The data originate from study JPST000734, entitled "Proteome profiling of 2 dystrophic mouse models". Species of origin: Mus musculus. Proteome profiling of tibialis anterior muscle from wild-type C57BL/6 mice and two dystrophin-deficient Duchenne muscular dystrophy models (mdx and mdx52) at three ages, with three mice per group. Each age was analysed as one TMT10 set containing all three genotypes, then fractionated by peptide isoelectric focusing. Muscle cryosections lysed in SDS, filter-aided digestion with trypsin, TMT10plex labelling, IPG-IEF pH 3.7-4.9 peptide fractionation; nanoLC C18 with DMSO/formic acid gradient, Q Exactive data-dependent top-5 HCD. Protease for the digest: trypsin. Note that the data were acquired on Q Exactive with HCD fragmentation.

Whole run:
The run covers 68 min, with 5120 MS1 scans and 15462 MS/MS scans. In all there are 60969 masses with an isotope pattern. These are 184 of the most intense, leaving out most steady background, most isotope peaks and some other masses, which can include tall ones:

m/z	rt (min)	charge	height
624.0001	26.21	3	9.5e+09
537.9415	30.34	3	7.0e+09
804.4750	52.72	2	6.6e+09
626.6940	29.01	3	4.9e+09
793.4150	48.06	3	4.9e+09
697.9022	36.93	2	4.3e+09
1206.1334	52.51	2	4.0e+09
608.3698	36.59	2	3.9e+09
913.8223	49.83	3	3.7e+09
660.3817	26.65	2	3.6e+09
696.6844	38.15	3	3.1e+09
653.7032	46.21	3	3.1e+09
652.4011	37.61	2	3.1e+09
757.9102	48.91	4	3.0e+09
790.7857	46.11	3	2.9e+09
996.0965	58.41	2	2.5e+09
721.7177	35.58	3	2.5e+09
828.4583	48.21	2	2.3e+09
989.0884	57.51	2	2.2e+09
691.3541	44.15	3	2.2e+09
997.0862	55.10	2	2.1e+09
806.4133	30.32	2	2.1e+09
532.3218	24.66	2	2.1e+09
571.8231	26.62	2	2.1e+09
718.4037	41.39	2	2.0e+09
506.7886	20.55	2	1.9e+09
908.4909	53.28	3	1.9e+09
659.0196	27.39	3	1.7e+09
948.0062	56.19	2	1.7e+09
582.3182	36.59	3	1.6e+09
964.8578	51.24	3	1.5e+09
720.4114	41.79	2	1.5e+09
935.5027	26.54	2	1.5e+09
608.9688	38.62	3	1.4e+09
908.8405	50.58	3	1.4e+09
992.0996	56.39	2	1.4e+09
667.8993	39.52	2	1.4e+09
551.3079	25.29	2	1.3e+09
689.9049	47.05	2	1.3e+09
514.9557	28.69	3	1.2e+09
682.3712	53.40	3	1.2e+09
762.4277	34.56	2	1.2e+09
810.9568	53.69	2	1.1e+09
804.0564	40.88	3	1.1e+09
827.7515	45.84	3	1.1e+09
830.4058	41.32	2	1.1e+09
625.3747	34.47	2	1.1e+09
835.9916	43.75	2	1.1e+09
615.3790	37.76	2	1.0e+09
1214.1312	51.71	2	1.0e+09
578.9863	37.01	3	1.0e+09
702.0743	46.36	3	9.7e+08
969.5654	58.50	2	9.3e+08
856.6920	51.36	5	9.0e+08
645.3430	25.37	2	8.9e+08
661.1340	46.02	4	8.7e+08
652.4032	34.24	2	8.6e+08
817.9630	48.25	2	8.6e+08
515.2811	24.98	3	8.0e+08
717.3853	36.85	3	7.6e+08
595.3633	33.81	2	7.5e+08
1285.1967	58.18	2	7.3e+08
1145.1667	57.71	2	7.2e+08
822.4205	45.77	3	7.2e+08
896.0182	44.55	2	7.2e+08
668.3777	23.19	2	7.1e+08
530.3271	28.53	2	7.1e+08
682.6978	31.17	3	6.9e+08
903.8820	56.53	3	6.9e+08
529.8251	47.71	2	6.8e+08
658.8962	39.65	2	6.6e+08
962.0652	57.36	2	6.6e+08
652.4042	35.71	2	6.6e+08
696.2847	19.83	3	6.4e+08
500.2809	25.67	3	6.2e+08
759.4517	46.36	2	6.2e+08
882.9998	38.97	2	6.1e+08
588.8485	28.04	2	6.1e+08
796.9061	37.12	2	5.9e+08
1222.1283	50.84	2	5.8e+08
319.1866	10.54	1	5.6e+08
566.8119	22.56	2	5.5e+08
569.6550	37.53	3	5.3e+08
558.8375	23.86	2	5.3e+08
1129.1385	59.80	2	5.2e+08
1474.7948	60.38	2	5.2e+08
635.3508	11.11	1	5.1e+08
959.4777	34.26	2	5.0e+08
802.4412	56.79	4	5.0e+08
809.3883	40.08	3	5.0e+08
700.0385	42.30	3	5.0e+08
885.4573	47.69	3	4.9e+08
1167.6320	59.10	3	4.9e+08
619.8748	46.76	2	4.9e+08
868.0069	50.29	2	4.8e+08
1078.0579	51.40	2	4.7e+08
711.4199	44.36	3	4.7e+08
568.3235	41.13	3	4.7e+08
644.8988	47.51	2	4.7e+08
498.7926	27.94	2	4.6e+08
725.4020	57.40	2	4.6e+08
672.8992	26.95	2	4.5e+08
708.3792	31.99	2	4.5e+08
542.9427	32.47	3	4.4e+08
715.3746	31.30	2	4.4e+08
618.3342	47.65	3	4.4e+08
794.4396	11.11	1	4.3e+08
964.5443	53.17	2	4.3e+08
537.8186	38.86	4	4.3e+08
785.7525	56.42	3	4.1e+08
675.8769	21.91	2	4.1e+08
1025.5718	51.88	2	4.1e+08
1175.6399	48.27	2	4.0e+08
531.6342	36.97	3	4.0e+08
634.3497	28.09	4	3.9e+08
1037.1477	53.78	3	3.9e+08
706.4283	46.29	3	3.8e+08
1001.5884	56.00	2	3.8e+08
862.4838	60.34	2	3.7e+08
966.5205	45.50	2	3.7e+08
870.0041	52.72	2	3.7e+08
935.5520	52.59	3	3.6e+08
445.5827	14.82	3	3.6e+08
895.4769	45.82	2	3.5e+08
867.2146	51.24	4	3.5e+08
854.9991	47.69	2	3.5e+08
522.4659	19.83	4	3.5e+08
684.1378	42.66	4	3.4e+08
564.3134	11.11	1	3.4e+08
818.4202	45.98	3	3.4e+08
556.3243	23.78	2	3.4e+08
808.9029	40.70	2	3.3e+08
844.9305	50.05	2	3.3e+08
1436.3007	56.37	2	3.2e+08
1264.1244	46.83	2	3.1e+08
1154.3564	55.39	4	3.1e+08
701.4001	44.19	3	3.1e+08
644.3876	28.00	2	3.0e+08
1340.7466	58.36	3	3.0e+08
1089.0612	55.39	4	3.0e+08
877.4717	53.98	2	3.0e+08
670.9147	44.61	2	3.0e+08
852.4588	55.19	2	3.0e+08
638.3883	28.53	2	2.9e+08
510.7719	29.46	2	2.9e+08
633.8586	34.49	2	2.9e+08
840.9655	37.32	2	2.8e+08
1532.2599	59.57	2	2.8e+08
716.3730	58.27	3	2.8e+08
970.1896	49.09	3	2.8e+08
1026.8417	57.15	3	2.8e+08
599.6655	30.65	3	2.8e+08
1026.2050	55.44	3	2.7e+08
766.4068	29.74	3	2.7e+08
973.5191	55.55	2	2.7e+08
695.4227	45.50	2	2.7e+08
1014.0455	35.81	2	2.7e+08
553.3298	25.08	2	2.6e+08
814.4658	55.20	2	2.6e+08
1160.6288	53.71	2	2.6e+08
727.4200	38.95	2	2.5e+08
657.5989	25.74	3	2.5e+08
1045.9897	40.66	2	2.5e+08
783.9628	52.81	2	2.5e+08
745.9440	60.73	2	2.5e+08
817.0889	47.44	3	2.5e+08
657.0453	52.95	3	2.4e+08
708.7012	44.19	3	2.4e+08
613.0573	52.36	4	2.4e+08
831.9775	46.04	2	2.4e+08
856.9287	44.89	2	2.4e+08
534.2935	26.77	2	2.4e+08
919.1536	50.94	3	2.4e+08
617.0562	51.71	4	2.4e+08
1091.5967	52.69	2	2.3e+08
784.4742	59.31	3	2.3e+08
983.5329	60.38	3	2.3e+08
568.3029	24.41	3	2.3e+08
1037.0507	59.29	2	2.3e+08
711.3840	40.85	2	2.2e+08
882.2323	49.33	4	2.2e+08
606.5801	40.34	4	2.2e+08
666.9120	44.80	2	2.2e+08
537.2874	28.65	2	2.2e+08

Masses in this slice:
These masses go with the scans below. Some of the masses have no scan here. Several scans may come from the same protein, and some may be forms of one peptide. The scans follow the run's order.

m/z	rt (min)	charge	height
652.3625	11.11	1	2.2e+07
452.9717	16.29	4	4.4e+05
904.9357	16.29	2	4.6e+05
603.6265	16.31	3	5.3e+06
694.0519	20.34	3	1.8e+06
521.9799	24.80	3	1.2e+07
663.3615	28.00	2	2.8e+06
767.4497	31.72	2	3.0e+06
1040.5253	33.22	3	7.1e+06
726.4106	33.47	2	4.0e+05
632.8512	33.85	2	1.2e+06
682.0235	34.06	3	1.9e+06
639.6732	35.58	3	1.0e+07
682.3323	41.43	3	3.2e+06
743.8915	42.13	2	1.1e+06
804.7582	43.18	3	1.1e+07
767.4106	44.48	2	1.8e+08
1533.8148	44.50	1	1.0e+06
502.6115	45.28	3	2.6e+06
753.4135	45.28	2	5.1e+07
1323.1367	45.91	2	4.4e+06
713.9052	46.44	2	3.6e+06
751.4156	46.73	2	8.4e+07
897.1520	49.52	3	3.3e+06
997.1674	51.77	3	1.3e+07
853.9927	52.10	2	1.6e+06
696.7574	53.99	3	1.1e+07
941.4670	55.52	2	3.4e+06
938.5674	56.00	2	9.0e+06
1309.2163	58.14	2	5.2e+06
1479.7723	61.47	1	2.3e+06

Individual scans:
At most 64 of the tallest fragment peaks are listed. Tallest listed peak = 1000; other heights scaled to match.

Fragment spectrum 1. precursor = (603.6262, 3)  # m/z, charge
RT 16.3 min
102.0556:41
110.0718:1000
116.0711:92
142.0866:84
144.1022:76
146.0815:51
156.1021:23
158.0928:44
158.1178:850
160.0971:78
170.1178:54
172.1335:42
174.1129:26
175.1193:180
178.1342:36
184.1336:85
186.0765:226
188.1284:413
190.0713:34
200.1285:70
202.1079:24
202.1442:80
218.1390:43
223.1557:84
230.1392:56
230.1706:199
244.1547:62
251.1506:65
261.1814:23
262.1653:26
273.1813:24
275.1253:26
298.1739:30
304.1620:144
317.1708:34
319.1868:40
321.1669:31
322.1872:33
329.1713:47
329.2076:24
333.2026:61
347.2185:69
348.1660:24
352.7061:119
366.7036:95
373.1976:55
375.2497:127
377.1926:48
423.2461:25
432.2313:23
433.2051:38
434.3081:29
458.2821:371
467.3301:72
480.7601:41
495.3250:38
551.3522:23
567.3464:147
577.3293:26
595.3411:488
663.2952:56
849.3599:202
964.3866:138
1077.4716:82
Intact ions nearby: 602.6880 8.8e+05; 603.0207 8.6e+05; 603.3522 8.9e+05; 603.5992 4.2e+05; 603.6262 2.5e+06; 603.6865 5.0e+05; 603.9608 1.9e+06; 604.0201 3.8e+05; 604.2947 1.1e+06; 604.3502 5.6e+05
Fragment assignments: y1 (175.1193), y2 (304.1620), y3 (433.2051), y5 (663.2952), y7 (849.3599), y8 (964.3866), y9 (1077.4716), b1 (458.2821), b2 (595.3411), b2²⁺ (298.1739), b3²⁺ (366.7036), b4²⁺ (423.2461), b5²⁺ (480.7601), y1-NH3 (158.0928), b2-H2O (577.3293), a2 (567.3464), int. HL-CO (223.1557), int. HL (251.1506), int. HH (275.1253), immonium E (102.0556), immonium H (110.0718), tag ion (230.1706)
Top candidate: [+229.1629]-K[+100.0160]HHLDGETEEER
Confidence in the match: 90%
Protein: Glutathione S-transferase Mu 1 (Gstm1, P10649)

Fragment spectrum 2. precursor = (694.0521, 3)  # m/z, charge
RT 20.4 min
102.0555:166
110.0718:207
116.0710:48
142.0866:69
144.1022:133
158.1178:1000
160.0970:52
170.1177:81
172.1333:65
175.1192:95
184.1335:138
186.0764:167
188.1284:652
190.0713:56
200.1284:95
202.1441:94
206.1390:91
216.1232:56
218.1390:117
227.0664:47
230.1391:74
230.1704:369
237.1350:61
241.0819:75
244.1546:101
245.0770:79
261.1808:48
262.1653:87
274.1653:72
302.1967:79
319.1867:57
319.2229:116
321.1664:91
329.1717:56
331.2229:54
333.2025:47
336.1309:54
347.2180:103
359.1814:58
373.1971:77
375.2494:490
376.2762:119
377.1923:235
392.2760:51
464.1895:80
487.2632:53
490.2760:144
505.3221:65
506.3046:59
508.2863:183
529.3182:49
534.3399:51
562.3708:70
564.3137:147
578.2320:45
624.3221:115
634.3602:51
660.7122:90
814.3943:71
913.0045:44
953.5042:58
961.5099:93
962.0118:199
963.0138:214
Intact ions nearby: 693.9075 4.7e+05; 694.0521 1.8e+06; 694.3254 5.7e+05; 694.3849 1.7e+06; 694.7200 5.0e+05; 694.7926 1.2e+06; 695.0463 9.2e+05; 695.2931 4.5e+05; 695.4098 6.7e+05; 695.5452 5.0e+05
Fragment assignments: y1 (376.2762), y2 (505.3221), y3 (634.3602), b2 (529.3182), b4²⁺ (373.1971), y2-H2O²⁺ (244.1546), immonium E (102.0555), tag ion (230.1704)
Top candidate: [+229.1629]-AK[+100.0160]SEENTK[+229.1629]EEK[+229.1629]
Confidence in the match: 35%
Protein: Hsc70-interacting protein (St13, Q99L47), if the peptide is right

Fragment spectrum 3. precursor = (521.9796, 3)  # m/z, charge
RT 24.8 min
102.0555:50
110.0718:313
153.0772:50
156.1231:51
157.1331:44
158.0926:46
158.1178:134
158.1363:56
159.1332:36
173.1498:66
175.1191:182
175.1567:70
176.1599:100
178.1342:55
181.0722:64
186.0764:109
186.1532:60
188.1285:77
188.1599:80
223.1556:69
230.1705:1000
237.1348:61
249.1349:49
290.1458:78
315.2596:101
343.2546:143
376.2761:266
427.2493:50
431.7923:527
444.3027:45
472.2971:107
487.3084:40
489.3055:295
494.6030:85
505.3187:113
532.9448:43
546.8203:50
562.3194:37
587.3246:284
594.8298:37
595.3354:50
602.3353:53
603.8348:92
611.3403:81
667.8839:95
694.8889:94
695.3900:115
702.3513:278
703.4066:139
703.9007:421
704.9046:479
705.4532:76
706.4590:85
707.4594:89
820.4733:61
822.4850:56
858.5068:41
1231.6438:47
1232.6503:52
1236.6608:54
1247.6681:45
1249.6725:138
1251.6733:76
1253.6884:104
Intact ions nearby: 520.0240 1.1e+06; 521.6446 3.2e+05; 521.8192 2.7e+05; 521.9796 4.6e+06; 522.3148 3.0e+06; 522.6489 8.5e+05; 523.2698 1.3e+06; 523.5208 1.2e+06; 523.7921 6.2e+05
Fragment assignments: y1 (376.2761), y2 (505.3187), y3²⁺ (431.7923), y4²⁺ (489.3055), y5²⁺ (546.8203), y6²⁺ (611.3403), b1 (343.2546), b2 (472.2971), b3 (587.3246), b4 (702.3513), b6²⁺ (594.8298), y2-H2O (487.3084), y6-H2O²⁺ (602.3353), a1 (315.2596), a2 (444.3027), immonium E (102.0555), tag ion (230.1705), b6²⁺ 13C (595.3354)
Top candidate: [+229.1629]-LEDDK[+229.1629]EK[+229.1629]
Confidence in the match: 99%
Protein: Transcriptional regulator QRICH1 (Qrich1, Q3UA37)

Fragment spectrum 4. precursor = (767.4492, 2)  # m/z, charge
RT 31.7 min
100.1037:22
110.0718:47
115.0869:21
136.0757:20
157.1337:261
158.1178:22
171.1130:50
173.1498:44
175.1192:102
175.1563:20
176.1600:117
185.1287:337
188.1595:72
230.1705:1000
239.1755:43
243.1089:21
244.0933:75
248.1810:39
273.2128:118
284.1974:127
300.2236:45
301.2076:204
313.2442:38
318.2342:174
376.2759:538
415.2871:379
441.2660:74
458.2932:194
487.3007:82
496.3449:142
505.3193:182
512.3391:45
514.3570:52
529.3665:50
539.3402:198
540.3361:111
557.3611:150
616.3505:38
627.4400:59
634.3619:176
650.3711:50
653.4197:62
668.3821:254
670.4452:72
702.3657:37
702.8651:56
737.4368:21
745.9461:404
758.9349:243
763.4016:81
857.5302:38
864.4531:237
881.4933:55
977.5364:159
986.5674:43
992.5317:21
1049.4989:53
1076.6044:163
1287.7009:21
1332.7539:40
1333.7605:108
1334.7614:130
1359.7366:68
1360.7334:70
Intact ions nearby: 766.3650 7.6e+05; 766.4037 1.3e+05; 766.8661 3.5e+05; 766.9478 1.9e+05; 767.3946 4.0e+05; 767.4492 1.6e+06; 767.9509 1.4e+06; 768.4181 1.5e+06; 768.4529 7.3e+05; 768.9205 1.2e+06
Fragment assignments: y1 (376.2759), y2 (505.3193), y3 (634.3619), y4 (763.4016), y5 (864.4531), y6 (977.5364), y7 (1076.6044), b1 (301.2076), b2 (458.2932), b3 (557.3611), b4 (670.4452), y3-H2O (616.3505), b2-NH3 (441.2660), b3-NH3 (540.3361), b4-NH3 (653.4197), a1 (273.2128), a3 (529.3665), precursor-NH3²⁺ (758.9349), tag ion (230.1705)
Top candidate: [+229.1629]-AR[+0.9840]VITEEEK[+229.1629]
Confidence in the match: 90%
Protein: Large ribosomal subunit protein eL13 (Rpl13, P47963)

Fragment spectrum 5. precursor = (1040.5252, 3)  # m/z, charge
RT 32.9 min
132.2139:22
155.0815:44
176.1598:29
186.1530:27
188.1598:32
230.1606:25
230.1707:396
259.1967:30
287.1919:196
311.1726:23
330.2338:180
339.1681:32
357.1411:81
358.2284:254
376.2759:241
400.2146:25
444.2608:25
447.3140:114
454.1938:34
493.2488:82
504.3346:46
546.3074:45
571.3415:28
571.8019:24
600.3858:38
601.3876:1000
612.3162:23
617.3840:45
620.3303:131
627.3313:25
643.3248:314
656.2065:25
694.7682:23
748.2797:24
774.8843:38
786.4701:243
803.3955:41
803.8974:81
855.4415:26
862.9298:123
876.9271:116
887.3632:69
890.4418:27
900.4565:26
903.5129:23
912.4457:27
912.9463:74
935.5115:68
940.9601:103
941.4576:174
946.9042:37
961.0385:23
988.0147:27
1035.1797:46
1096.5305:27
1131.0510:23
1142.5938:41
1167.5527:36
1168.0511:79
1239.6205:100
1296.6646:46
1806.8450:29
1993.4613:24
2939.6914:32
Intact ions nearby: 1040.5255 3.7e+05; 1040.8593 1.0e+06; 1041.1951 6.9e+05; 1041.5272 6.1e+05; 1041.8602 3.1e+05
Fragment assignments: y1 (376.2759), y2 (447.3140), y3 (504.3346), y4 (601.3876), y6 (786.4701), y10 (1142.5938), y10²⁺ (571.8019), y11²⁺ (620.3303), y12 (1296.6646), b1 (287.1919), b2 (358.2284), b5 (643.3248), b6²⁺ (400.2146), b8²⁺ (493.2488), b15²⁺ (774.8843), b16²⁺ (803.3955), b17²⁺ (876.9271), b18²⁺ (912.4457), b19²⁺ (940.9601), b24²⁺ (1167.5527), y18-NH3²⁺ (890.4418), b10-NH3 (1096.5305), a1 (259.1967), a2 (330.2338), int. GP (155.0815), int. AGPP[+15.9949] (339.1681), int. AP[+15.9949]GD (357.1411), int. PP[+15.9949]GAD (454.1938), tag ion (230.1707), b19²⁺ 13C (941.4576), b24²⁺ 13C (1168.0511)
Top candidate: [+229.1629]-GAP[+15.9949]GDRGEAGPP[+15.9949]GPAGFAGPP[+15.9949]GADGQPGAK[+229.1629]
Confidence in the match: 65%
Protein: Collagen alpha-1(I) chain (Col1a1, P11087), if the peptide is right

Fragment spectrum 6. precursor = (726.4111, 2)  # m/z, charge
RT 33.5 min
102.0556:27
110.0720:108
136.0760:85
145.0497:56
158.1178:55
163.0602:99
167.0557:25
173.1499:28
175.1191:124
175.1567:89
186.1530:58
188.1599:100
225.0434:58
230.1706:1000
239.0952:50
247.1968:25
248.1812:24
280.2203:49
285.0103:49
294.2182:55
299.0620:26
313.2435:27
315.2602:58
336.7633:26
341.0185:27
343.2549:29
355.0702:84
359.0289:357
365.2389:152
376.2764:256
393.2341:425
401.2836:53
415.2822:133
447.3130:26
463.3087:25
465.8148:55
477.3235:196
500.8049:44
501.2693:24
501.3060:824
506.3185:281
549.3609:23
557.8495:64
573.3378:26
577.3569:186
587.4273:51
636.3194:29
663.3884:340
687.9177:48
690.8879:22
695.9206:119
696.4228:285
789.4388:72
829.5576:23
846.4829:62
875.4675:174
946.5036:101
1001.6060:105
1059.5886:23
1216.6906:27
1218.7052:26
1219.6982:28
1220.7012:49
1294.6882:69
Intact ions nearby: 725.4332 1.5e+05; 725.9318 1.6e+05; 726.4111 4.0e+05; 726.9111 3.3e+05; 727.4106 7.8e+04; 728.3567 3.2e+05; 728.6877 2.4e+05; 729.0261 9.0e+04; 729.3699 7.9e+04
Fragment assignments: y1 (376.2764), y2 (477.3235), y4 (663.3884), y6 (875.4675), y7 (946.5036), y8 (1059.5886), b1 (393.2341), b2 (506.3185), b3 (577.3569), b5 (789.4388), a1 (365.2389), a3 (549.3609), immonium E (102.0556), immonium Y (136.0760), tag ion (230.1706)
Top candidate: [+229.1629]-YIAPDGETK[+229.1629]
Confidence in the match: 99%
Protein: Tenascin-N (Tnn, Q80Z71)

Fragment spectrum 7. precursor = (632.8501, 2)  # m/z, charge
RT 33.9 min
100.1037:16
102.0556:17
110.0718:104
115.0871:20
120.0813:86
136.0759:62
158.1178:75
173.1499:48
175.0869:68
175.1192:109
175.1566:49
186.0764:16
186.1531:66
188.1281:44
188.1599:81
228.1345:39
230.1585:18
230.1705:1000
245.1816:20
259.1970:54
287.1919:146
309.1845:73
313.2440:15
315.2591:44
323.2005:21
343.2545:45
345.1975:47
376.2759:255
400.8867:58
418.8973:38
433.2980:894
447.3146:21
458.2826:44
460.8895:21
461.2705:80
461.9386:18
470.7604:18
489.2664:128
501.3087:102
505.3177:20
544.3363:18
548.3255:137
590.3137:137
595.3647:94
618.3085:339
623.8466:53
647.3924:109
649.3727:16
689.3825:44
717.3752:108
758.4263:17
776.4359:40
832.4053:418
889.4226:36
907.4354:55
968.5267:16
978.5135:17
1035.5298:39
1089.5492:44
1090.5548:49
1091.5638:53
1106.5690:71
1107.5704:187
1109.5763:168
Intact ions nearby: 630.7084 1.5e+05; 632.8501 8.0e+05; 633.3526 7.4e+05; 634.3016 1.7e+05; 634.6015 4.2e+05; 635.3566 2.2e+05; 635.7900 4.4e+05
Fragment assignments: y1 (376.2759), y2 (433.2980), y3 (548.3255), y4 (647.3924), y5 (776.4359), y6 (978.5135), b1 (287.1919), b2 (489.2664), b3 (618.3085), b4 (717.3752), b5 (832.4053), b6 (889.4226), y5-H2O (758.4263), a1 (259.1970), a2 (461.2705), a3 (590.3137), a4 (689.3825), precursor-H2O²⁺ (623.8466), immonium E (102.0556), tag ion (230.1705)
Top candidate: [+229.1629]-GW[+15.9949]EVDGK[+229.1629]
Confidence in the match: 90%
Protein: Starch-binding domain-containing protein 1 (Stbd1, Q8C7E7)

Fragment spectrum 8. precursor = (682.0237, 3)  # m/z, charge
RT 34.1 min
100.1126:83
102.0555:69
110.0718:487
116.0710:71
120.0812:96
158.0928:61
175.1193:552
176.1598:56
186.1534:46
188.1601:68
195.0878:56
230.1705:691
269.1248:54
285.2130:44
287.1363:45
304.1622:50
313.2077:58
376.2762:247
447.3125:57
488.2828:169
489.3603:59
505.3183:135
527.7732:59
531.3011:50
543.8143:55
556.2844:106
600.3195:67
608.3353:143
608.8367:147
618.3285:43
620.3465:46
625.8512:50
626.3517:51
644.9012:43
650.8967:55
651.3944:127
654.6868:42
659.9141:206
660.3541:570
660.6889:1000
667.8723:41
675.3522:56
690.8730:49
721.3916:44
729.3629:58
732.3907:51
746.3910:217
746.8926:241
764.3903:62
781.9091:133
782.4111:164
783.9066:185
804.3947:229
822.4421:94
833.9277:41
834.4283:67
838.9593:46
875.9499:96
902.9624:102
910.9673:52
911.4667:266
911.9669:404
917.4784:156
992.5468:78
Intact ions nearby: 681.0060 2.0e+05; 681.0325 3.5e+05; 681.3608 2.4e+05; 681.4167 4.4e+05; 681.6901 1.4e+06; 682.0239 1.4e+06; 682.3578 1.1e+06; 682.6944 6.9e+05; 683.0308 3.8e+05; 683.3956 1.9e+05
Fragment assignments: y1 (175.1193), y2 (304.1622), y4 (488.2828), y6 (764.3903), y8²⁺ (625.8512), y12²⁺ (833.9277), y12³⁺ (556.2844), y1-NH3 (158.0928), y2-NH3 (287.1363), b4-CH4SO (600.3195), b5-CH4SO (729.3629), precursor-CH4SO³⁺ (660.3541), immonium E (102.0555), immonium F (120.0812), tag ion (230.1705), y8²⁺ 13C (626.3517), precursor-CH4SO³⁺ 13C (660.6889), y12²⁺ 13C (834.4283)
Top candidate: [+229.1629]-M[+15.9949]TGEEK[+229.1629]EFEAIER via the M+1 peak
Confidence in the match: 80%
Protein: Cleavage and polyadenylation specificity factor subunit 1 (Cpsf1, Q9EPU4), if the peptide is right

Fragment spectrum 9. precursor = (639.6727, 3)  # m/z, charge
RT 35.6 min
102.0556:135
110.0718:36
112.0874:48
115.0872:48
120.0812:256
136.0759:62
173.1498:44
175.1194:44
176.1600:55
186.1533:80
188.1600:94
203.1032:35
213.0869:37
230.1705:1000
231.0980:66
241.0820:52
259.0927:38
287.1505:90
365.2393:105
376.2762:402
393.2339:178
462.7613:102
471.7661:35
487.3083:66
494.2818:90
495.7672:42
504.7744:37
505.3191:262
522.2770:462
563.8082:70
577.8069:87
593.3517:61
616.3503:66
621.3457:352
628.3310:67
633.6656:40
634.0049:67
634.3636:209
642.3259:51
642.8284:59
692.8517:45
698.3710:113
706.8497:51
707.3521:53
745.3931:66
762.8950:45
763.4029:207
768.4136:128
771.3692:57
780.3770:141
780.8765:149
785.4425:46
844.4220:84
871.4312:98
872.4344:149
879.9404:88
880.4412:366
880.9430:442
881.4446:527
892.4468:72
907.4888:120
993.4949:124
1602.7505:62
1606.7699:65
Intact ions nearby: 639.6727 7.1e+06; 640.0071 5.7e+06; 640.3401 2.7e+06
Fragment assignments: y1 (376.2762), y2 (505.3191), y3 (634.3636), y4 (763.4029), y5 (892.4468), y6 (993.4949), y9²⁺ (698.3710), y10²⁺ (762.8950), b1 (393.2339), b2 (522.2770), b3 (621.3457), b4 (768.4136), b5²⁺ (462.7613), b7²⁺ (577.8069), b8²⁺ (642.3259), b9²⁺ (706.8497), b10²⁺ (771.3692), y2-H2O (487.3083), y3-H2O (616.3503), y4-H2O (745.3931), b5-NH3 (907.4888), b6-NH3²⁺ (504.7744), a1 (365.2393), a2 (494.2818), a3 (593.3517), precursor-H2O³⁺ (633.6656), int. TE-CO (203.1032), int. TE-H2O (213.0869), int. TE (231.0980), int. EE-H2O (241.0820), int. EE (259.0927), immonium E (102.0556), immonium R-NH3 (112.0874), immonium F (120.0812), immonium Y (136.0759), tag ion (230.1705), precursor-H2O³⁺ 13C (634.0049), b8²⁺ 13C (642.8284), b9²⁺ 13C (707.3521)
Top candidate: [+229.1629]-YEVFRTEEEEK[+229.1629]
Confidence in the match: 99%
Protein: Ubiquitin carboxyl-terminal hydrolase isozyme L3 (Uchl3, Q9JKB1) (or a close relative)

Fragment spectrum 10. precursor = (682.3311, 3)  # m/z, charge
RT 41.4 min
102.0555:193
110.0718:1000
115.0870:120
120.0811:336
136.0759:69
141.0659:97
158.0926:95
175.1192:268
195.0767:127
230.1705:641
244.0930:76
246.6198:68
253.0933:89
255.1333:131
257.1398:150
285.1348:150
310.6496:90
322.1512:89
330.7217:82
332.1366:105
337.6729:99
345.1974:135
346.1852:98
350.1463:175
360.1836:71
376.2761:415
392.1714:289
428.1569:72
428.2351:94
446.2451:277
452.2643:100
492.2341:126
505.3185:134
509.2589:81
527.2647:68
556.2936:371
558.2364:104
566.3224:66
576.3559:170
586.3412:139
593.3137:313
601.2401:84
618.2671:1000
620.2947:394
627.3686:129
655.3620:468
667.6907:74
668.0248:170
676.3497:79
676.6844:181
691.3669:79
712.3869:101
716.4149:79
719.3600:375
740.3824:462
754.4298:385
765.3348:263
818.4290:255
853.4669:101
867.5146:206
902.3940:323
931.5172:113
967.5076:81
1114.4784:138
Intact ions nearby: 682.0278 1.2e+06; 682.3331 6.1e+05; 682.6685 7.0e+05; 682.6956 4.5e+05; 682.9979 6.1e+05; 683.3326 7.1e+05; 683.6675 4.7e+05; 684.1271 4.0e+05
Fragment assignments: y1 (175.1192), y3 (392.1714), y5 (618.2671), y6 (765.3348), y7 (902.3940), y9 (1114.4784), b1 (345.1974), b2 (492.2341), b3 (620.2947), b4 (719.3600), b5 (818.4290), b6 (931.5172), y1-NH3 (158.0926), y5-NH3 (601.2401), b2-CH4SO (428.2351), b3-CH4SO (556.2936), b4-CH4SO (655.3620), b5-CH4SO (754.4298), b6-CH4SO (867.5146), a4 (691.3669), int. DH (253.0933), int. HF-CO (257.1398), int. HF (285.1348), int. PDH (350.1463), immonium E (102.0555), immonium H (110.0718), immonium F (120.0811), tag ion (230.1705)
Top candidate: [+229.1629]-DM[+15.9949]QVVLPDHFPEC[+57.0215]GR
Confidence in the match: 99%
Protein: Potassium channel tetramerisation domain containing 12b (Kctd12b, Q8C7J6)

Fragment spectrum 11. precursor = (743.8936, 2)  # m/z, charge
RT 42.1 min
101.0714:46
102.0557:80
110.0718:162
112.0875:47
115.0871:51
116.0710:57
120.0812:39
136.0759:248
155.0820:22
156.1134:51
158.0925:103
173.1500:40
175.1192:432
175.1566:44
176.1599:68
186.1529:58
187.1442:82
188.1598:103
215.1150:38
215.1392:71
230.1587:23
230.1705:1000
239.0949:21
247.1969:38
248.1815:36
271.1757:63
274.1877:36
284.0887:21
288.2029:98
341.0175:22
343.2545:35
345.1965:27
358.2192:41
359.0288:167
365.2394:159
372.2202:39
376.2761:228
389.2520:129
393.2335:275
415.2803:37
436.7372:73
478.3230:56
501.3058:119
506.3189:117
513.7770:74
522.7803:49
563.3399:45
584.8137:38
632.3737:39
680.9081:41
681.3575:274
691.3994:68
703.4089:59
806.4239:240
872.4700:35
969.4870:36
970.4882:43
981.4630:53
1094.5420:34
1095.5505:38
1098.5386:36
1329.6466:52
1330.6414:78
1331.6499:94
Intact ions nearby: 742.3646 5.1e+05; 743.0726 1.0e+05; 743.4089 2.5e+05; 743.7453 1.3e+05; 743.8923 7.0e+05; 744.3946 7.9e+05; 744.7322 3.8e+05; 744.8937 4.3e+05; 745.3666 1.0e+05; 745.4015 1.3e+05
Fragment assignments: y1 (175.1192), y2 (288.2029), y3 (389.2520), y5 (681.3575), y8 (981.4630), y9 (1094.5420), b1 (393.2335), b2 (506.3189), b3 (563.3399), b4 (691.3994), b5 (806.4239), b6 (969.4870), b7 (1098.5386), y1-NH3 (158.0925), y2-NH3 (271.1757), y3-NH3 (372.2202), a1 (365.2394), a2 (478.3230), int. TL-CO (187.1442), int. TL (215.1392), immonium Q (101.0714), immonium E (102.0557), immonium R-NH3 (112.0875), immonium Y (136.0759), tag ion (230.1705), b6 13C (970.4882), y9 13C (1095.5505)
Top candidate: [+229.1629]-YLGQDYETLR
Confidence in the match: 99%
Protein: Calpain-1 catalytic subunit (Capn1, O35350)

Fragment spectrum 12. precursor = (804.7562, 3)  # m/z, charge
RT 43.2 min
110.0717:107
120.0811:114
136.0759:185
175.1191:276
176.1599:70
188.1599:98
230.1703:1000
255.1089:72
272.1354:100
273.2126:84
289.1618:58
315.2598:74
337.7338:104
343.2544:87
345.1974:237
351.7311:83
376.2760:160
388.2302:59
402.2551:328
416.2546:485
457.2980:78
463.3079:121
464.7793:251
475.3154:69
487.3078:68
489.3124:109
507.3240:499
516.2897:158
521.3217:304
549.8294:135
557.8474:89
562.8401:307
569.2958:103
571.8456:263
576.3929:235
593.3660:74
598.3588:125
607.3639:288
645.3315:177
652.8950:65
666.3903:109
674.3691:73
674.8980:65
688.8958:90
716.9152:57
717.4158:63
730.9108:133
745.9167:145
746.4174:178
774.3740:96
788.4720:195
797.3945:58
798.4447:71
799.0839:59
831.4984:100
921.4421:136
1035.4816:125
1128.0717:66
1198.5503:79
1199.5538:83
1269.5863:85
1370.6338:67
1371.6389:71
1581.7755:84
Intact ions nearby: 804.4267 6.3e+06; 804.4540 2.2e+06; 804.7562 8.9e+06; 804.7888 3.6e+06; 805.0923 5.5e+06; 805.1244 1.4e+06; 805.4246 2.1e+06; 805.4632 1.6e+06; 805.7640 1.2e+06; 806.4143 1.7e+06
Fragment assignments: y1 (175.1191), y2 (289.1618), y3 (388.2302), y4 (516.2897), y5 (645.3315), y6 (774.3740), y7 (921.4421), y8 (1035.4816), y9 (1198.5503), y10 (1269.5863), y11 (1370.6338), b1 (345.1974), b2²⁺ (351.7311), b3 (831.4984), b3²⁺ (416.2546), b4²⁺ (464.7793), b5²⁺ (521.3217), b6²⁺ (571.8456), b7²⁺ (607.3639), b8²⁺ (688.8958), b9²⁺ (745.9167), y2-NH3 (272.1354), b6-H2O²⁺ (562.8401), b7-H2O²⁺ (598.3588), int. K[+229.1629]E (487.3078), immonium F (120.0811), immonium Y (136.0759), tag ion (230.1703), b9²⁺ 13C (746.4174), y9 13C (1199.5538), y11 13C (1371.6389)
Top candidate: [+229.1629]-DK[+229.1629]EPLTAYNFEEQVNR via the M+1 peak
Confidence in the match: 90%
Protein: Multiple inositol polyphosphate phosphatase 1 (Minpp1, Q9Z2L6)

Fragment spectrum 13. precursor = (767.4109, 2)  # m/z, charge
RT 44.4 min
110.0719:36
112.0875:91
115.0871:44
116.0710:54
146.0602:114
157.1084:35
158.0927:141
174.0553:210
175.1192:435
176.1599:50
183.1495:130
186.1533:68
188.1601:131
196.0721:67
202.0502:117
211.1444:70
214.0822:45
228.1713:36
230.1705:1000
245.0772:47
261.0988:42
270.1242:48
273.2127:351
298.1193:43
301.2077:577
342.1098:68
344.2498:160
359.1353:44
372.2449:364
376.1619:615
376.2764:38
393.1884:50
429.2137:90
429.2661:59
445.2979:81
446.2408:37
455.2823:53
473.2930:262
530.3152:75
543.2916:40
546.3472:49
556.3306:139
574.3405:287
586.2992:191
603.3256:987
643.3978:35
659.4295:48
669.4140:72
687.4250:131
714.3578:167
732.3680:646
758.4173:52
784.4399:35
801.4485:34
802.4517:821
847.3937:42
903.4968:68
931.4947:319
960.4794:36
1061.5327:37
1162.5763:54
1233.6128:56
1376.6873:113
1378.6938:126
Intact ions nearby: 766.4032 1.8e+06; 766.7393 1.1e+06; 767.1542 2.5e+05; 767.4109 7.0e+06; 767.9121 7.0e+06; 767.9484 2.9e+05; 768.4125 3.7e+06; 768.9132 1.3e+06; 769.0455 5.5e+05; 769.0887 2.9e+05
Fragment assignments: y1 (175.1192), y2 (393.1884), y4 (603.3256), y5 (732.3680), y6 (847.3937), y7 (960.4794), y8 (1061.5327), y9 (1162.5763), y10 (1233.6128), b1 (301.2077), b2 (372.2449), b3 (473.2930), b4 (574.3405), b5 (687.4250), b6 (802.4517), b7 (931.4947), y1-H2O (157.1084), y1-NH3 (158.0927), y2-NH3 (376.1619), y4-NH3 (586.2992), y5-H2O (714.3578), b3-H2O (455.2823), b4-H2O (556.3306), b5-H2O (669.4140), b6-H2O (784.4399), a1 (273.2127), a2 (344.2498), a3 (445.2979), a4 (546.3472), a5 (659.4295), a7 (903.4968), int. PI-CO (183.1495), int. PI (211.1444), int. DE (245.0772), int. PIW[+31.9898] (429.2137), immonium R-NH3 (112.0875), tag ion (230.1705)
Top candidate: [+229.1629]-AATTLDEPIW[+31.9898]R
Confidence in the match: 90%
Protein: Synaptopodin 2-like protein (Synpo2l, Q8BWB1)

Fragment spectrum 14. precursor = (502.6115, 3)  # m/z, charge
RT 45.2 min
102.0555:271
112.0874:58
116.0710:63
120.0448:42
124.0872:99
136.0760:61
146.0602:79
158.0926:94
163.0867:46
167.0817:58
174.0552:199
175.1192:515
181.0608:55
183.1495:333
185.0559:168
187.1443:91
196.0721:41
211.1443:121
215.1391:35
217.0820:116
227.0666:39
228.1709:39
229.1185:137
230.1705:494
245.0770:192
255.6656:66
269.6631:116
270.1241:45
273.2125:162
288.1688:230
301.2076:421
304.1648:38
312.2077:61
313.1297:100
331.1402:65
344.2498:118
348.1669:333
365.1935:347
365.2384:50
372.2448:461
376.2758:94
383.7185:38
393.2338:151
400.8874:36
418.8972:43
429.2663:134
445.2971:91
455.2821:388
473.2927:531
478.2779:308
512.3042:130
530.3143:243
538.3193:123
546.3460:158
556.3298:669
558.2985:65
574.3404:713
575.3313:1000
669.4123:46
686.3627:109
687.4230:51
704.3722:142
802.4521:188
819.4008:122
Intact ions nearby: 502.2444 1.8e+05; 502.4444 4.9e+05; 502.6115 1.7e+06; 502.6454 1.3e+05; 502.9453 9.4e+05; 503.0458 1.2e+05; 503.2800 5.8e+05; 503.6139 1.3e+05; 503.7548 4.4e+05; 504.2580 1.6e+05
Compared with scan 13, the neutral mass is about 27.99 Da lighter. Recurring here: that scan's b1, b2, b3, b4, b5, b6 and y1. Moved by the same mass: scan 13's y2 to 365.1935, y4 to 575.3313, y5 to 704.3722, y6 to 819.4008.
Fragment assignments: y1 (175.1192), y2 (365.1935), y3 (478.2779), y4 (575.3313), y4²⁺ (288.1688), y5 (704.3722), y6 (819.4008), b1 (301.2076), b2 (372.2448), b3 (473.2927), b4 (574.3404), b5 (687.4230), b6 (802.4521), y1-NH3 (158.0926), y2-NH3 (348.1669), y4-NH3 (558.2985), y5-H2O (686.3627), b3-H2O (455.2821), b4-H2O (556.3298), b5-H2O (669.4123), a1 (273.2125), a2 (344.2498), a3 (445.2971), a4 (546.3460), int. PI-CO (183.1495), int. TL-CO (187.1443), int. PI (211.1443), int. TL (215.1391), int. DE-CO (217.0820), int. DE-H2O (227.0666), int. LD (229.1185), int. DE (245.0770), int. IW[+3.9949] (304.1648), immonium E (102.0555), immonium R-NH3 (112.0874), tag ion (230.1705)
Top candidate: [+229.1629]-AATTLDEPIW[+3.9949]R
Confidence in the match: 90%
Protein: Synaptopodin 2-like protein (Synpo2l, Q8BWB1)

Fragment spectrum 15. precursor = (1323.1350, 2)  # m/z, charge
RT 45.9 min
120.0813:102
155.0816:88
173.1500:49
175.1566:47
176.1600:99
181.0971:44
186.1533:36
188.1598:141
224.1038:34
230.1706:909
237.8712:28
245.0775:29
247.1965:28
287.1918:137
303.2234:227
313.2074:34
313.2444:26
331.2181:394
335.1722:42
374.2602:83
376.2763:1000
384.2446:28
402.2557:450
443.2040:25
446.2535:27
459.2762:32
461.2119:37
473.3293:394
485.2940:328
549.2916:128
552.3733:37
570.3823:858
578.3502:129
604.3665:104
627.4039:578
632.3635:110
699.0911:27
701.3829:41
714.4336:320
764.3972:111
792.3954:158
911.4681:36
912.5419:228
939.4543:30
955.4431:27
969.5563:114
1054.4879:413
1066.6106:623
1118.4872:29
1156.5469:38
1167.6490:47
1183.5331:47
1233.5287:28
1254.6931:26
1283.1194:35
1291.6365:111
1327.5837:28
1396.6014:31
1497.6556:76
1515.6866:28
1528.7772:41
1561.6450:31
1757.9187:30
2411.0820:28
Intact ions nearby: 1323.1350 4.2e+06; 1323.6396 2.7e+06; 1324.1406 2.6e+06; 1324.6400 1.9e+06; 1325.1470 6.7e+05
Fragment assignments: y1 (376.2763), y2 (473.3293), y3 (570.3823), y4 (627.4039), y5 (714.4336), y7 (912.5419), y8 (969.5563), y9 (1066.6106), y10 (1167.6490), y11 (1254.6931), y14²⁺ (764.3972), b1 (331.2181), b2 (402.2557), b3 (549.2916), b7 (1118.4872), y3-H2O (552.3733), b2-H2O (384.2446), b3-CH4SO (485.2940), b4-CH4SO (632.3635), b5-CH4SO (792.3954), b7-CH4SO (1054.4879), b8-CH4SO (1183.5331), b10-CH4SO (1327.5837), b12-H2O (1561.6450), a1 (303.2234), a2 (374.2602), int. PG (155.0816), int. DE (245.0775), immonium F (120.0813), tag ion (230.1706)
Top candidate: [+229.1629]-TAM[+15.9949]FC[+57.0215]FDEGSSTPGPTSGPPK[+229.1629]
Confidence in the match: 99%
Protein: Synaptopodin 2-like protein (Synpo2l, Q8BWB1)

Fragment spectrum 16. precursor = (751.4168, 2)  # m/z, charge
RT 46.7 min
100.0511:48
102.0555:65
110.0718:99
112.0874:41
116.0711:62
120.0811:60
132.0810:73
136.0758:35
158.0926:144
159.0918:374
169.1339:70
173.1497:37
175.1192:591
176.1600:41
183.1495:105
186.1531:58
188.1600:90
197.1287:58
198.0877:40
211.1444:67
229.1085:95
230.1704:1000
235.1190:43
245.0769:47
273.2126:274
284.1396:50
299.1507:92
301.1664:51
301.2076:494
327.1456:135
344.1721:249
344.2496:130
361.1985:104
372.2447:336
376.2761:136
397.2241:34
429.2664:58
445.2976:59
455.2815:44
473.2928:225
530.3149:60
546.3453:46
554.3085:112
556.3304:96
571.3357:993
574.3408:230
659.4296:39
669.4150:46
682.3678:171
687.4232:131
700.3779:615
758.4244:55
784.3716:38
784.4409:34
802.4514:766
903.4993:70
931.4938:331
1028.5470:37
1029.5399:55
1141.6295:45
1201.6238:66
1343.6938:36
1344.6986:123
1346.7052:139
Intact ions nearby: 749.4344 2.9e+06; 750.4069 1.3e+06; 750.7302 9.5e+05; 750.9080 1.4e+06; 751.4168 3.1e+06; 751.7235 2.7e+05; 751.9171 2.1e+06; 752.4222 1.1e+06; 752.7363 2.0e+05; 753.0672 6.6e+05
Against scan 14, this peptide measures about 3.99 Da lighter. Shared peaks include scan 14's b1, b2, b3, b4, b5, b6 and y1. Moved by the same mass: scan 14's y2 to 361.1985, y4 to 571.3357, y5 to 700.3779.
Fragment assignments: y1 (175.1192), y2 (361.1985), y4 (571.3357), y5 (700.3779), y8 (1029.5399), y10 (1201.6238), b1 (301.2076), b2 (372.2447), b3 (473.2928), b4 (574.3408), b5 (687.4232), b6 (802.4514), b7 (931.4938), b8 (1028.5470), b9 (1141.6295), y1-NH3 (158.0926), y2-NH3 (344.1721), y4-NH3 (554.3085), y5-H2O (682.3678), b3-H2O (455.2815), b4-H2O (556.3304), b5-H2O (669.4150), b6-H2O (784.4409), a1 (273.2126), a2 (344.2496), a3 (445.2976), a4 (546.3453), a5 (659.4296), a7 (903.4993), int. PI-CO (183.1495), int. PI (211.1444), int. DE (245.0769), int. PIW (397.2241), immonium E (102.0555), immonium R-NH3 (112.0874), immonium W (159.0918), tag ion (230.1704)
Top candidate: [+229.1629]-AATTLDEPIWR
Confidence in the match: 99%
Protein: Synaptopodin 2-like protein (Synpo2l, Q8BWB1)

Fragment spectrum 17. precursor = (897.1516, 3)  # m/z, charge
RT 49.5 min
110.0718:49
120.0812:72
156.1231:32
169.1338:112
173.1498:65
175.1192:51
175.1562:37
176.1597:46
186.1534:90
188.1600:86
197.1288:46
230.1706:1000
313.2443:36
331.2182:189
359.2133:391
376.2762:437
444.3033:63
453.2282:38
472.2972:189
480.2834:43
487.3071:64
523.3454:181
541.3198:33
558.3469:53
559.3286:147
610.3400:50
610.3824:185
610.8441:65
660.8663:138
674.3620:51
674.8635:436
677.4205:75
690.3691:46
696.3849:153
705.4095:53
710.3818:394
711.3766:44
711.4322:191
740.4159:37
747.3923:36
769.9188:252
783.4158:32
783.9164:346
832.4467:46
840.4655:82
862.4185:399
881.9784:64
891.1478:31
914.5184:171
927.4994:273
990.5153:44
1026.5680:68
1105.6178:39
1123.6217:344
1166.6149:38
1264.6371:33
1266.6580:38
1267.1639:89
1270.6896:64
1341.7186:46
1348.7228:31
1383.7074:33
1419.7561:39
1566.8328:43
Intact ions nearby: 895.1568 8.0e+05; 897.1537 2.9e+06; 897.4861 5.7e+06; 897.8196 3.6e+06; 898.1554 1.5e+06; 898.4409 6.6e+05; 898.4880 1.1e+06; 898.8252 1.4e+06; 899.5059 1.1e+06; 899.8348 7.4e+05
Fragment assignments: y1 (376.2762), y2 (523.3454), y3 (610.3824), y5 (840.4655), y6 (927.4994), y7 (1026.5680), y8 (1123.6217), y9 (1270.6896), y10 (1341.7186), y12²⁺ (914.5184), b1 (359.2133), b2 (472.2972), b3 (559.3286), b4 (690.3691), b5 (747.3923), b6 (862.4185), b7²⁺ (610.3400), b8 (1348.7228), b8²⁺ (674.8635), b9 (1419.7561), b9²⁺ (710.3818), b10 (1566.8328), b10²⁺ (783.9164), b11²⁺ (832.4467), b12²⁺ (881.9784), y8-H2O (1105.6178), b3-H2O (541.3198), a1 (331.2182), a2 (444.3033), precursor-H2O³⁺ (891.1478), int. PV-CO (169.1338), int. PV (197.1288), int. K[+229.1629]E (487.3071), int. K[+229.1629]EA (558.3469), int. K[+229.1629]EAF (705.4095), immonium F (120.0812), tag ion (230.1706), b7²⁺ 13C (610.8441)
Top candidate: [+229.1629]-ELSMGDK[+229.1629]EAFPVSETSFK[+229.1629]
Confidence in the match: 99%
Protein: TBC1 domain family member 1 (Tbc1d1, Q60949)

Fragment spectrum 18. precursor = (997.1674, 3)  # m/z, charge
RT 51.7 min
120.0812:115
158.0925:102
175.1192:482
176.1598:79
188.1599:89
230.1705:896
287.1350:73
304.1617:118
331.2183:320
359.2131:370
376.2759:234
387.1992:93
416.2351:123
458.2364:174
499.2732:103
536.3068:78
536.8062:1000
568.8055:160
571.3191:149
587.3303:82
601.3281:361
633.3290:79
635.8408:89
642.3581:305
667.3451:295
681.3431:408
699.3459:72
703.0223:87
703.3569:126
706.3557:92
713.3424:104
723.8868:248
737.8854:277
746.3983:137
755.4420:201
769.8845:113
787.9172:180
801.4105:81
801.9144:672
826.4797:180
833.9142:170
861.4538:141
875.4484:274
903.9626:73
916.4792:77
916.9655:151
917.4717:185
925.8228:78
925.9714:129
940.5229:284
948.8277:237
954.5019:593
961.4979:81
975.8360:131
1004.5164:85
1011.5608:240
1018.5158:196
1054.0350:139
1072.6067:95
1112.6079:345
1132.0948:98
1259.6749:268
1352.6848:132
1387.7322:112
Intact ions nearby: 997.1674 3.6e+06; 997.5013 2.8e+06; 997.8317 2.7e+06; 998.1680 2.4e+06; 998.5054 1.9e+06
Fragment assignments: y1 (175.1192), y2 (304.1617), y6 (706.3557), y9 (1004.5164), b1 (359.2131), b2 (416.2351), b6²⁺ (568.8055), b7²⁺ (633.3290), b8²⁺ (713.3424), b9²⁺ (769.8845), b10²⁺ (833.9142), y1-NH3 (158.0925), y2-NH3 (287.1350), y3-CH4SO (387.1992), y4-CH4SO (458.2364), y5-CH4SO (571.3191), y6-CH4SO (642.3581), y7-CH4SO (755.4420), y8-CH4SO (826.4797), y9-CH4SO (940.5229), y10-CH4SO (1011.5608), y11-CH4SO (1112.6079), y12-CH4SO (1259.6749), y13-CH4SO (1387.7322), b3-CH4SO (499.2732), b6-CH4SO (1072.6067), a1 (331.2183), precursor-CH4SO³⁺ (975.8360), immonium F (120.0812), tag ion (230.1705)
Top candidate: [+229.1629]-EGM[+15.9949]TK[+229.1629]DEC[+57.0215]LQFTANALALAM[+15.9949]ER
Confidence in the match: 99%
Protein: Proteasome subunit beta type-6 (Psmb6, Q60692)

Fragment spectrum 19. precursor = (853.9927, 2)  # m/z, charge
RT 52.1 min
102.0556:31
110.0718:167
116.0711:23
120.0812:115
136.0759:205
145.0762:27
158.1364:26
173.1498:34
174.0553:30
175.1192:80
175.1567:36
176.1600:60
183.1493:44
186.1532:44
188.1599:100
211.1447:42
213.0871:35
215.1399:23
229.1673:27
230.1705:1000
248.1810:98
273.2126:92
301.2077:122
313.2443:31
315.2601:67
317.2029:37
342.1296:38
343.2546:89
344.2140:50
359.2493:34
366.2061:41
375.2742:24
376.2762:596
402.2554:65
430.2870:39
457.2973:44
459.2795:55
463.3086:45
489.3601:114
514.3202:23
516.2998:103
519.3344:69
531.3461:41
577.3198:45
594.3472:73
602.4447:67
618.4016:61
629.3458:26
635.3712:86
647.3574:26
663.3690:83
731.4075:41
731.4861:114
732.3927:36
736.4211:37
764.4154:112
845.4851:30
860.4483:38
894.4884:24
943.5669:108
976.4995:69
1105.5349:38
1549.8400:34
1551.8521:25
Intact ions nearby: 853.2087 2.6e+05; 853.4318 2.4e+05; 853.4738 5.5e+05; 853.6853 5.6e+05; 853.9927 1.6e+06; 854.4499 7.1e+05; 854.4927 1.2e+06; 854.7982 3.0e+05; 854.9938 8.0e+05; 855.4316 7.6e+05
Fragment assignments: y1 (376.2762), y2 (489.3601), y3 (602.4447), y4 (731.4861), y6 (943.5669), b1 (301.2077), b2 (402.2554), b3 (459.2795), b4 (516.2998), b5 (663.3690), b6 (764.4154), b8 (976.4995), b9 (1105.5349), y1-NH3 (359.2493), a1 (273.2126), a5 (635.3712), a6 (736.4211), precursor-NH3²⁺ (845.4851), int. PDE (342.1296), immonium E (102.0556), immonium F (120.0812), tag ion (230.1705)
Top candidate: [+229.1629]-ATGGFTPDELLK[+229.1629]
Confidence in the match: 99%
Protein: Ribosomal RNA processing protein 1 homolog A (Rrp1, P56183)

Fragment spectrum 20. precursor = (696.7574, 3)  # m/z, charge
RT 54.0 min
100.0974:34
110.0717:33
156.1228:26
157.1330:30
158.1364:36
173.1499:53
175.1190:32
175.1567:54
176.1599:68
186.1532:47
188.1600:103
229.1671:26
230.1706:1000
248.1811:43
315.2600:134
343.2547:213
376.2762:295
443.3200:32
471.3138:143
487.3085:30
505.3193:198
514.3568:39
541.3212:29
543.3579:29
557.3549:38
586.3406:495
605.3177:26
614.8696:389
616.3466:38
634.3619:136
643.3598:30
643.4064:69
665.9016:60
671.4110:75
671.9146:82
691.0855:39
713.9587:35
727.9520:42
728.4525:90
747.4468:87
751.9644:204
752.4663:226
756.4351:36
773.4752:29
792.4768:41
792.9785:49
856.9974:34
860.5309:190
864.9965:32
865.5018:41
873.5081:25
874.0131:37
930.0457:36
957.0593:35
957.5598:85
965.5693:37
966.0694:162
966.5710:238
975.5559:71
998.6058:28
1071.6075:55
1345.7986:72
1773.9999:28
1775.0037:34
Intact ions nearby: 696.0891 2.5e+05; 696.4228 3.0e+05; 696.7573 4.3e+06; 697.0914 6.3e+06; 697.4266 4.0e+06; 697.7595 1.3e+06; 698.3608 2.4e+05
Fragment assignments: y1 (376.2762), y2 (505.3193), y3 (634.3619), y4 (747.4468), y5 (860.5309), y6 (975.5559), y9²⁺ (751.9644), y11²⁺ (873.5081), b1 (343.2547), b2 (471.3138), b3 (586.3406), b4 (643.3598), b6²⁺ (557.3549), b7²⁺ (614.8696), b8²⁺ (671.4110), b9²⁺ (727.9520), b10²⁺ (792.4768), b11²⁺ (856.9974), y2-H2O (487.3085), y3-H2O (616.3466), y11-NH3²⁺ (864.9965), a1 (315.2600), a2 (443.3200), precursor-NH3³⁺ (691.0855), tag ion (230.1706), b8²⁺ 13C (671.9146), y9²⁺ 13C (752.4663), b10²⁺ 13C (792.9785), y11-NH3²⁺ 13C (865.5018), y11²⁺ 13C (874.0131)
Top candidate: [+229.1629]-LQDGLK[+229.1629]DLLEEK[+229.1629]
Confidence in the match: 99%
Protein: Kelch-like protein 41 (Klhl41, A2AUC9)

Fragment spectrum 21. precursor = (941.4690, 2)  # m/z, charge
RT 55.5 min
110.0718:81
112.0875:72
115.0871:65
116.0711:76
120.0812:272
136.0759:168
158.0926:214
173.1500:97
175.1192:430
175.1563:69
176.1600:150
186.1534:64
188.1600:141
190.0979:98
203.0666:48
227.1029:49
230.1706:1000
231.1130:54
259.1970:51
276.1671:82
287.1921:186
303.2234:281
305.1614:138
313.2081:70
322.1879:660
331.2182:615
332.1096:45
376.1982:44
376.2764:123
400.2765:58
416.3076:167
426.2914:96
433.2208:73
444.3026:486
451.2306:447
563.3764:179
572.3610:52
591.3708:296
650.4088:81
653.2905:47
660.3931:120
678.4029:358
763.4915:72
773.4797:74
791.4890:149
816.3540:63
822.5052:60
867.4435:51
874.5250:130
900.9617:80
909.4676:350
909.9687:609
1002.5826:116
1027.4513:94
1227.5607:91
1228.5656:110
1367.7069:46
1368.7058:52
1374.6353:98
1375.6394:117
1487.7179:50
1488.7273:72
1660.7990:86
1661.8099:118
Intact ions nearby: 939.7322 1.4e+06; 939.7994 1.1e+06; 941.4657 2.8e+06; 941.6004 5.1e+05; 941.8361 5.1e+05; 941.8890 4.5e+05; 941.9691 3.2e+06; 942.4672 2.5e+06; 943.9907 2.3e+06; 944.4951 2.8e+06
Fragment assignments: y1 (175.1192), y2 (322.1879), y3 (451.2306), y5 (653.2905), y6 (816.3540), b1 (331.2182), b2 (444.3026), b3 (591.3708), b4 (678.4029), b5 (791.4890), y1-NH3 (158.0926), y2-NH3 (305.1614), y3-H2O (433.2208), y8-CH4SO (1027.4513), y10-CH4SO (1227.5607), y11-CH4SO (1374.6353), y12-CH4SO (1487.7179), b2-H2O (426.2914), b4-H2O (660.3931), b5-H2O (773.4797), b6-CH4SO (874.5250), b7-CH4SO (1002.5826), b10-CH4SO (1367.7069), a1 (303.2234), a2 (416.3076), a3 (563.3764), a4 (650.4088), a5 (763.4915), precursor-CH4SO²⁺ (909.4676), int. SD (203.0666), int. SDE (332.1096), immonium R-NH3 (112.0875), immonium F (120.0812), immonium Y (136.0759), tag ion (230.1706), precursor-CH4SO²⁺ 13C (909.9687), y10-CH4SO 13C (1228.5656), b10-CH4SO 13C (1368.7058), y11-CH4SO 13C (1375.6394), y12-CH4SO 13C (1488.7273)
Top candidate: [+229.1629]-TLFSLM[+15.9949]QYSDEFR
Confidence in the match: 99%
Protein: Integrin alpha-M (Itgam, P05555)

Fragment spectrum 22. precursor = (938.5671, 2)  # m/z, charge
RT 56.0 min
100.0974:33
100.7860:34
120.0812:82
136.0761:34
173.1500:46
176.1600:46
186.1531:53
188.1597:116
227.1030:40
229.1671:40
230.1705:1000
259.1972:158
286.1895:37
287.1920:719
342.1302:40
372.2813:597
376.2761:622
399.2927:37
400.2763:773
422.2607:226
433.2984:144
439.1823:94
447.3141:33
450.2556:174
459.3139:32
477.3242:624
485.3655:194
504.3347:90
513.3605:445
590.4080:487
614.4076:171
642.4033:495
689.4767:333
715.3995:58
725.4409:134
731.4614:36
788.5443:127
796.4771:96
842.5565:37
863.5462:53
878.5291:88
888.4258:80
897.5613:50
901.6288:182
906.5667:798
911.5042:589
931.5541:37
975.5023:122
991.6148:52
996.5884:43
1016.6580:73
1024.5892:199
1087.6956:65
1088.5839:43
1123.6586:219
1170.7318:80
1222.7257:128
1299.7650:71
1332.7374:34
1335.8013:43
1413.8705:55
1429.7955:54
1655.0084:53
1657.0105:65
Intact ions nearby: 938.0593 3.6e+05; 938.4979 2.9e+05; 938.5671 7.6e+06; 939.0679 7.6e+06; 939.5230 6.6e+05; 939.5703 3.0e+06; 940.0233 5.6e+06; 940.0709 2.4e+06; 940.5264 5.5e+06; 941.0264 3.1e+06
Fragment assignments: y1 (376.2761), y2 (477.3242), y3 (590.4080), y4 (689.4767), y5 (788.5443), y6 (901.6288), y7 (1016.6580), y8 (1087.6956), b1 (287.1920), b2 (400.2763), b3 (513.3605), b4 (642.4033), b7 (975.5023), b8 (1088.5839), y2-H2O (459.3139), y9-CH4SO (1170.7318), y10-CH4SO (1299.7650), b5-CH4SO (725.4409), b6-CH4SO (796.4771), b7-CH4SO (911.5042), b8-CH4SO (1024.5892), b9-CH4SO (1123.6586), b10-CH4SO (1222.7257), b11-CH4SO (1335.8013), a1 (259.1972), a2 (372.2813), a3 (485.3655), a4 (614.4076), precursor-CH4SO²⁺ (906.5667), tag ion (230.1705)
Top candidate: [+229.1629]-GIIEM[+15.9949]ADLVVITK[+229.1629]
Confidence in the match: 99%
Protein: Methylmalonic aciduria type A homolog, mitochondrial (Mmaa, Q8C7H1)

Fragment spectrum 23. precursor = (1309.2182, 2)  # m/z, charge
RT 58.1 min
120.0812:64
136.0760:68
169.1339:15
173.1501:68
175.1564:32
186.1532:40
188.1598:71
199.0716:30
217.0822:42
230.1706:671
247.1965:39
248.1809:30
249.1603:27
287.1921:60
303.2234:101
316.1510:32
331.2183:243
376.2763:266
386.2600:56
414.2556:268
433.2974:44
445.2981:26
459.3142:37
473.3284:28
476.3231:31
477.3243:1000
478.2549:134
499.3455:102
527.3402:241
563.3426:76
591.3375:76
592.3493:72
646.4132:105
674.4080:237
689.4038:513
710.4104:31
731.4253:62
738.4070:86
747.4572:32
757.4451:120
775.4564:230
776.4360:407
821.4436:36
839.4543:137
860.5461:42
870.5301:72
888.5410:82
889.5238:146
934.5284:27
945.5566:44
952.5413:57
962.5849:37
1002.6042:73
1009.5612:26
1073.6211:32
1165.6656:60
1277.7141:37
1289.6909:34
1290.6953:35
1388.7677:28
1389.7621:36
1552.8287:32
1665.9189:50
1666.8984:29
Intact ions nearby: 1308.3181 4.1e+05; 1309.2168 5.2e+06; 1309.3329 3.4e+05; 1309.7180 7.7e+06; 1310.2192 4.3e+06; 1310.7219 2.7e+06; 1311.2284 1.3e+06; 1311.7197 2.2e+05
Fragment assignments: y1 (376.2763), y2 (477.3243), y3 (592.3493), y4 (689.4038), y5 (776.4360), y6 (889.5238), y7 (1002.6042), y8 (1165.6656), b1 (331.2183), b2 (478.2549), b3 (591.3375), b4 (738.4070), b5 (839.4543), b6 (952.5413), b7 (1009.5612), y2-H2O (459.3142), b2-CH4SO (414.2556), b3-CH4SO (527.3402), b4-CH4SO (674.4080), b5-CH4SO (775.4564), b5-H2O (821.4436), b6-CH4SO (888.5410), b6-H2O (934.5284), b7-CH4SO (945.5566), b8-CH4SO (1073.6211), b10-CH4SO (1289.6909), b11-CH4SO (1388.7677), a1 (303.2234), a3 (563.3426), a4 (710.4104), int. SE-H2O (199.0716), int. SE (217.0822), int. SEV (316.1510), immonium F (120.0812), immonium Y (136.0760), tag ion (230.1706), b10-CH4SO 13C (1290.6953), b11-CH4SO 13C (1389.7621)
Top candidate: [+229.1629]-TM[+15.9949]LFTIGQSEVYLISPDTK[+229.1629]
Confidence in the match: 99%
Protein: TBC1 domain family member 1 (Tbc1d1, Q60949)

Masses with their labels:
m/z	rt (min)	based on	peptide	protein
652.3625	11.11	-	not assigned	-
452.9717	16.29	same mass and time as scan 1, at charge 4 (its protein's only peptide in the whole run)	[+229.1629]-K[+100.0160]HHLDGETEEER	Gstm1 (rests on one peptide)
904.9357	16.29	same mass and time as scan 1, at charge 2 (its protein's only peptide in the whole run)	[+229.1629]-K[+100.0160]HHLDGETEEER	Gstm1 (rests on one peptide)
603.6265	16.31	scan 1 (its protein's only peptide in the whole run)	[+229.1629]-K[+100.0160]HHLDGETEEER	Gstm1 (rests on one peptide)
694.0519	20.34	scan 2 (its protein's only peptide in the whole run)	[+229.1629]-AK[+100.0160]SEENTK[+229.1629]EEK[+229.1629] (only a guess)	St13, if the peptide is right (rests on one peptide)
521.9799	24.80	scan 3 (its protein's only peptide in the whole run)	[+229.1629]-LEDDK[+229.1629]EK[+229.1629]	Qrich1 (rests on one peptide)
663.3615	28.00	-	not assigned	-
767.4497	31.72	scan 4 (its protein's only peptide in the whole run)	[+229.1629]-AR[+0.9840]VITEEEK[+229.1629]	Rpl13 (rests on one peptide)
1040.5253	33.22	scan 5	[+229.1629]-GAP[+15.9949]GDRGEAGPP[+15.9949]GPAGFAGPP[+15.9949]GADGQPGAK[+229.1629] (uncertain)	Col1a1, if the peptide is right
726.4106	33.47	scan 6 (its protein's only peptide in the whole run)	[+229.1629]-YIAPDGETK[+229.1629]	Tnn (rests on one peptide)
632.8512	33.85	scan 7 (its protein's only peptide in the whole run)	[+229.1629]-GW[+15.9949]EVDGK[+229.1629]	Stbd1 (rests on one peptide)
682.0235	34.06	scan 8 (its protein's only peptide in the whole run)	[+229.1629]-M[+15.9949]TGEEK[+229.1629]EFEAIER via the M+1 peak (uncertain)	Cpsf1, if the peptide is right (rests on one peptide)
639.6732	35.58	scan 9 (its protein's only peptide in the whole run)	[+229.1629]-YEVFRTEEEEK[+229.1629]	Uchl3 (or a close relative) (rests on one peptide)
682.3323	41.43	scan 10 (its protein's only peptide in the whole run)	[+229.1629]-DM[+15.9949]QVVLPDHFPEC[+57.0215]GR	Kctd12b (rests on one peptide)
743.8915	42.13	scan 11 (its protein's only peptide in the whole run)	[+229.1629]-YLGQDYETLR	Capn1 (rests on one peptide)
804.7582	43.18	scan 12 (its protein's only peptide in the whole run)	[+229.1629]-DK[+229.1629]EPLTAYNFEEQVNR via the M+1 peak	Minpp1 (rests on one peptide)
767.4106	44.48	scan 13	[+229.1629]-AATTLDEPIW[+31.9898]R	Synpo2l
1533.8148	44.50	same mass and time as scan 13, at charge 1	[+229.1629]-AATTLDEPIW[+31.9898]R	Synpo2l
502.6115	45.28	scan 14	[+229.1629]-AATTLDEPIW[+3.9949]R	Synpo2l
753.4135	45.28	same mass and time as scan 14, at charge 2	[+229.1629]-AATTLDEPIW[+3.9949]R	Synpo2l
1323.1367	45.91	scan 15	[+229.1629]-TAM[+15.9949]FC[+57.0215]FDEGSSTPGPTSGPPK[+229.1629]	Synpo2l
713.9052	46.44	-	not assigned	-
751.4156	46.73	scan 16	[+229.1629]-AATTLDEPIWR	Synpo2l
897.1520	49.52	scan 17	[+229.1629]-ELSMGDK[+229.1629]EAFPVSETSFK[+229.1629]	Tbc1d1
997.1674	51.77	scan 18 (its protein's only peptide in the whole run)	[+229.1629]-EGM[+15.9949]TK[+229.1629]DEC[+57.0215]LQFTANALALAM[+15.9949]ER	Psmb6 (rests on one peptide)
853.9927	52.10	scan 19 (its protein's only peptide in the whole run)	[+229.1629]-ATGGFTPDELLK[+229.1629]	Rrp1 (rests on one peptide)
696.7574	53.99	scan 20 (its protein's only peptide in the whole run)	[+229.1629]-LQDGLK[+229.1629]DLLEEK[+229.1629]	Klhl41 (rests on one peptide)
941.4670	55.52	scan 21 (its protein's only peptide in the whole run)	[+229.1629]-TLFSLM[+15.9949]QYSDEFR	Itgam (rests on one peptide)
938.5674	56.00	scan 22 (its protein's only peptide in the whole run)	[+229.1629]-GIIEM[+15.9949]ADLVVITK[+229.1629]	Mmaa (rests on one peptide)
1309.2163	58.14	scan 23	[+229.1629]-TM[+15.9949]LFTIGQSEVYLISPDTK[+229.1629]	Tbc1d1
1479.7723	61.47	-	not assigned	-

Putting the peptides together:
- Scans 13, 14, 15 and 16: 2 peptides of Synaptopodin 2-like protein (Synpo2l, Q8BWB1). These scans cover residues 859-879 and 910-920 of its 975 residues.
- Scans 17 and 23: 2 peptides of TBC1 domain family member 1 (Tbc1d1, Q60949). These scans cover residues 282-300 and 538-555 of its 1255 residues.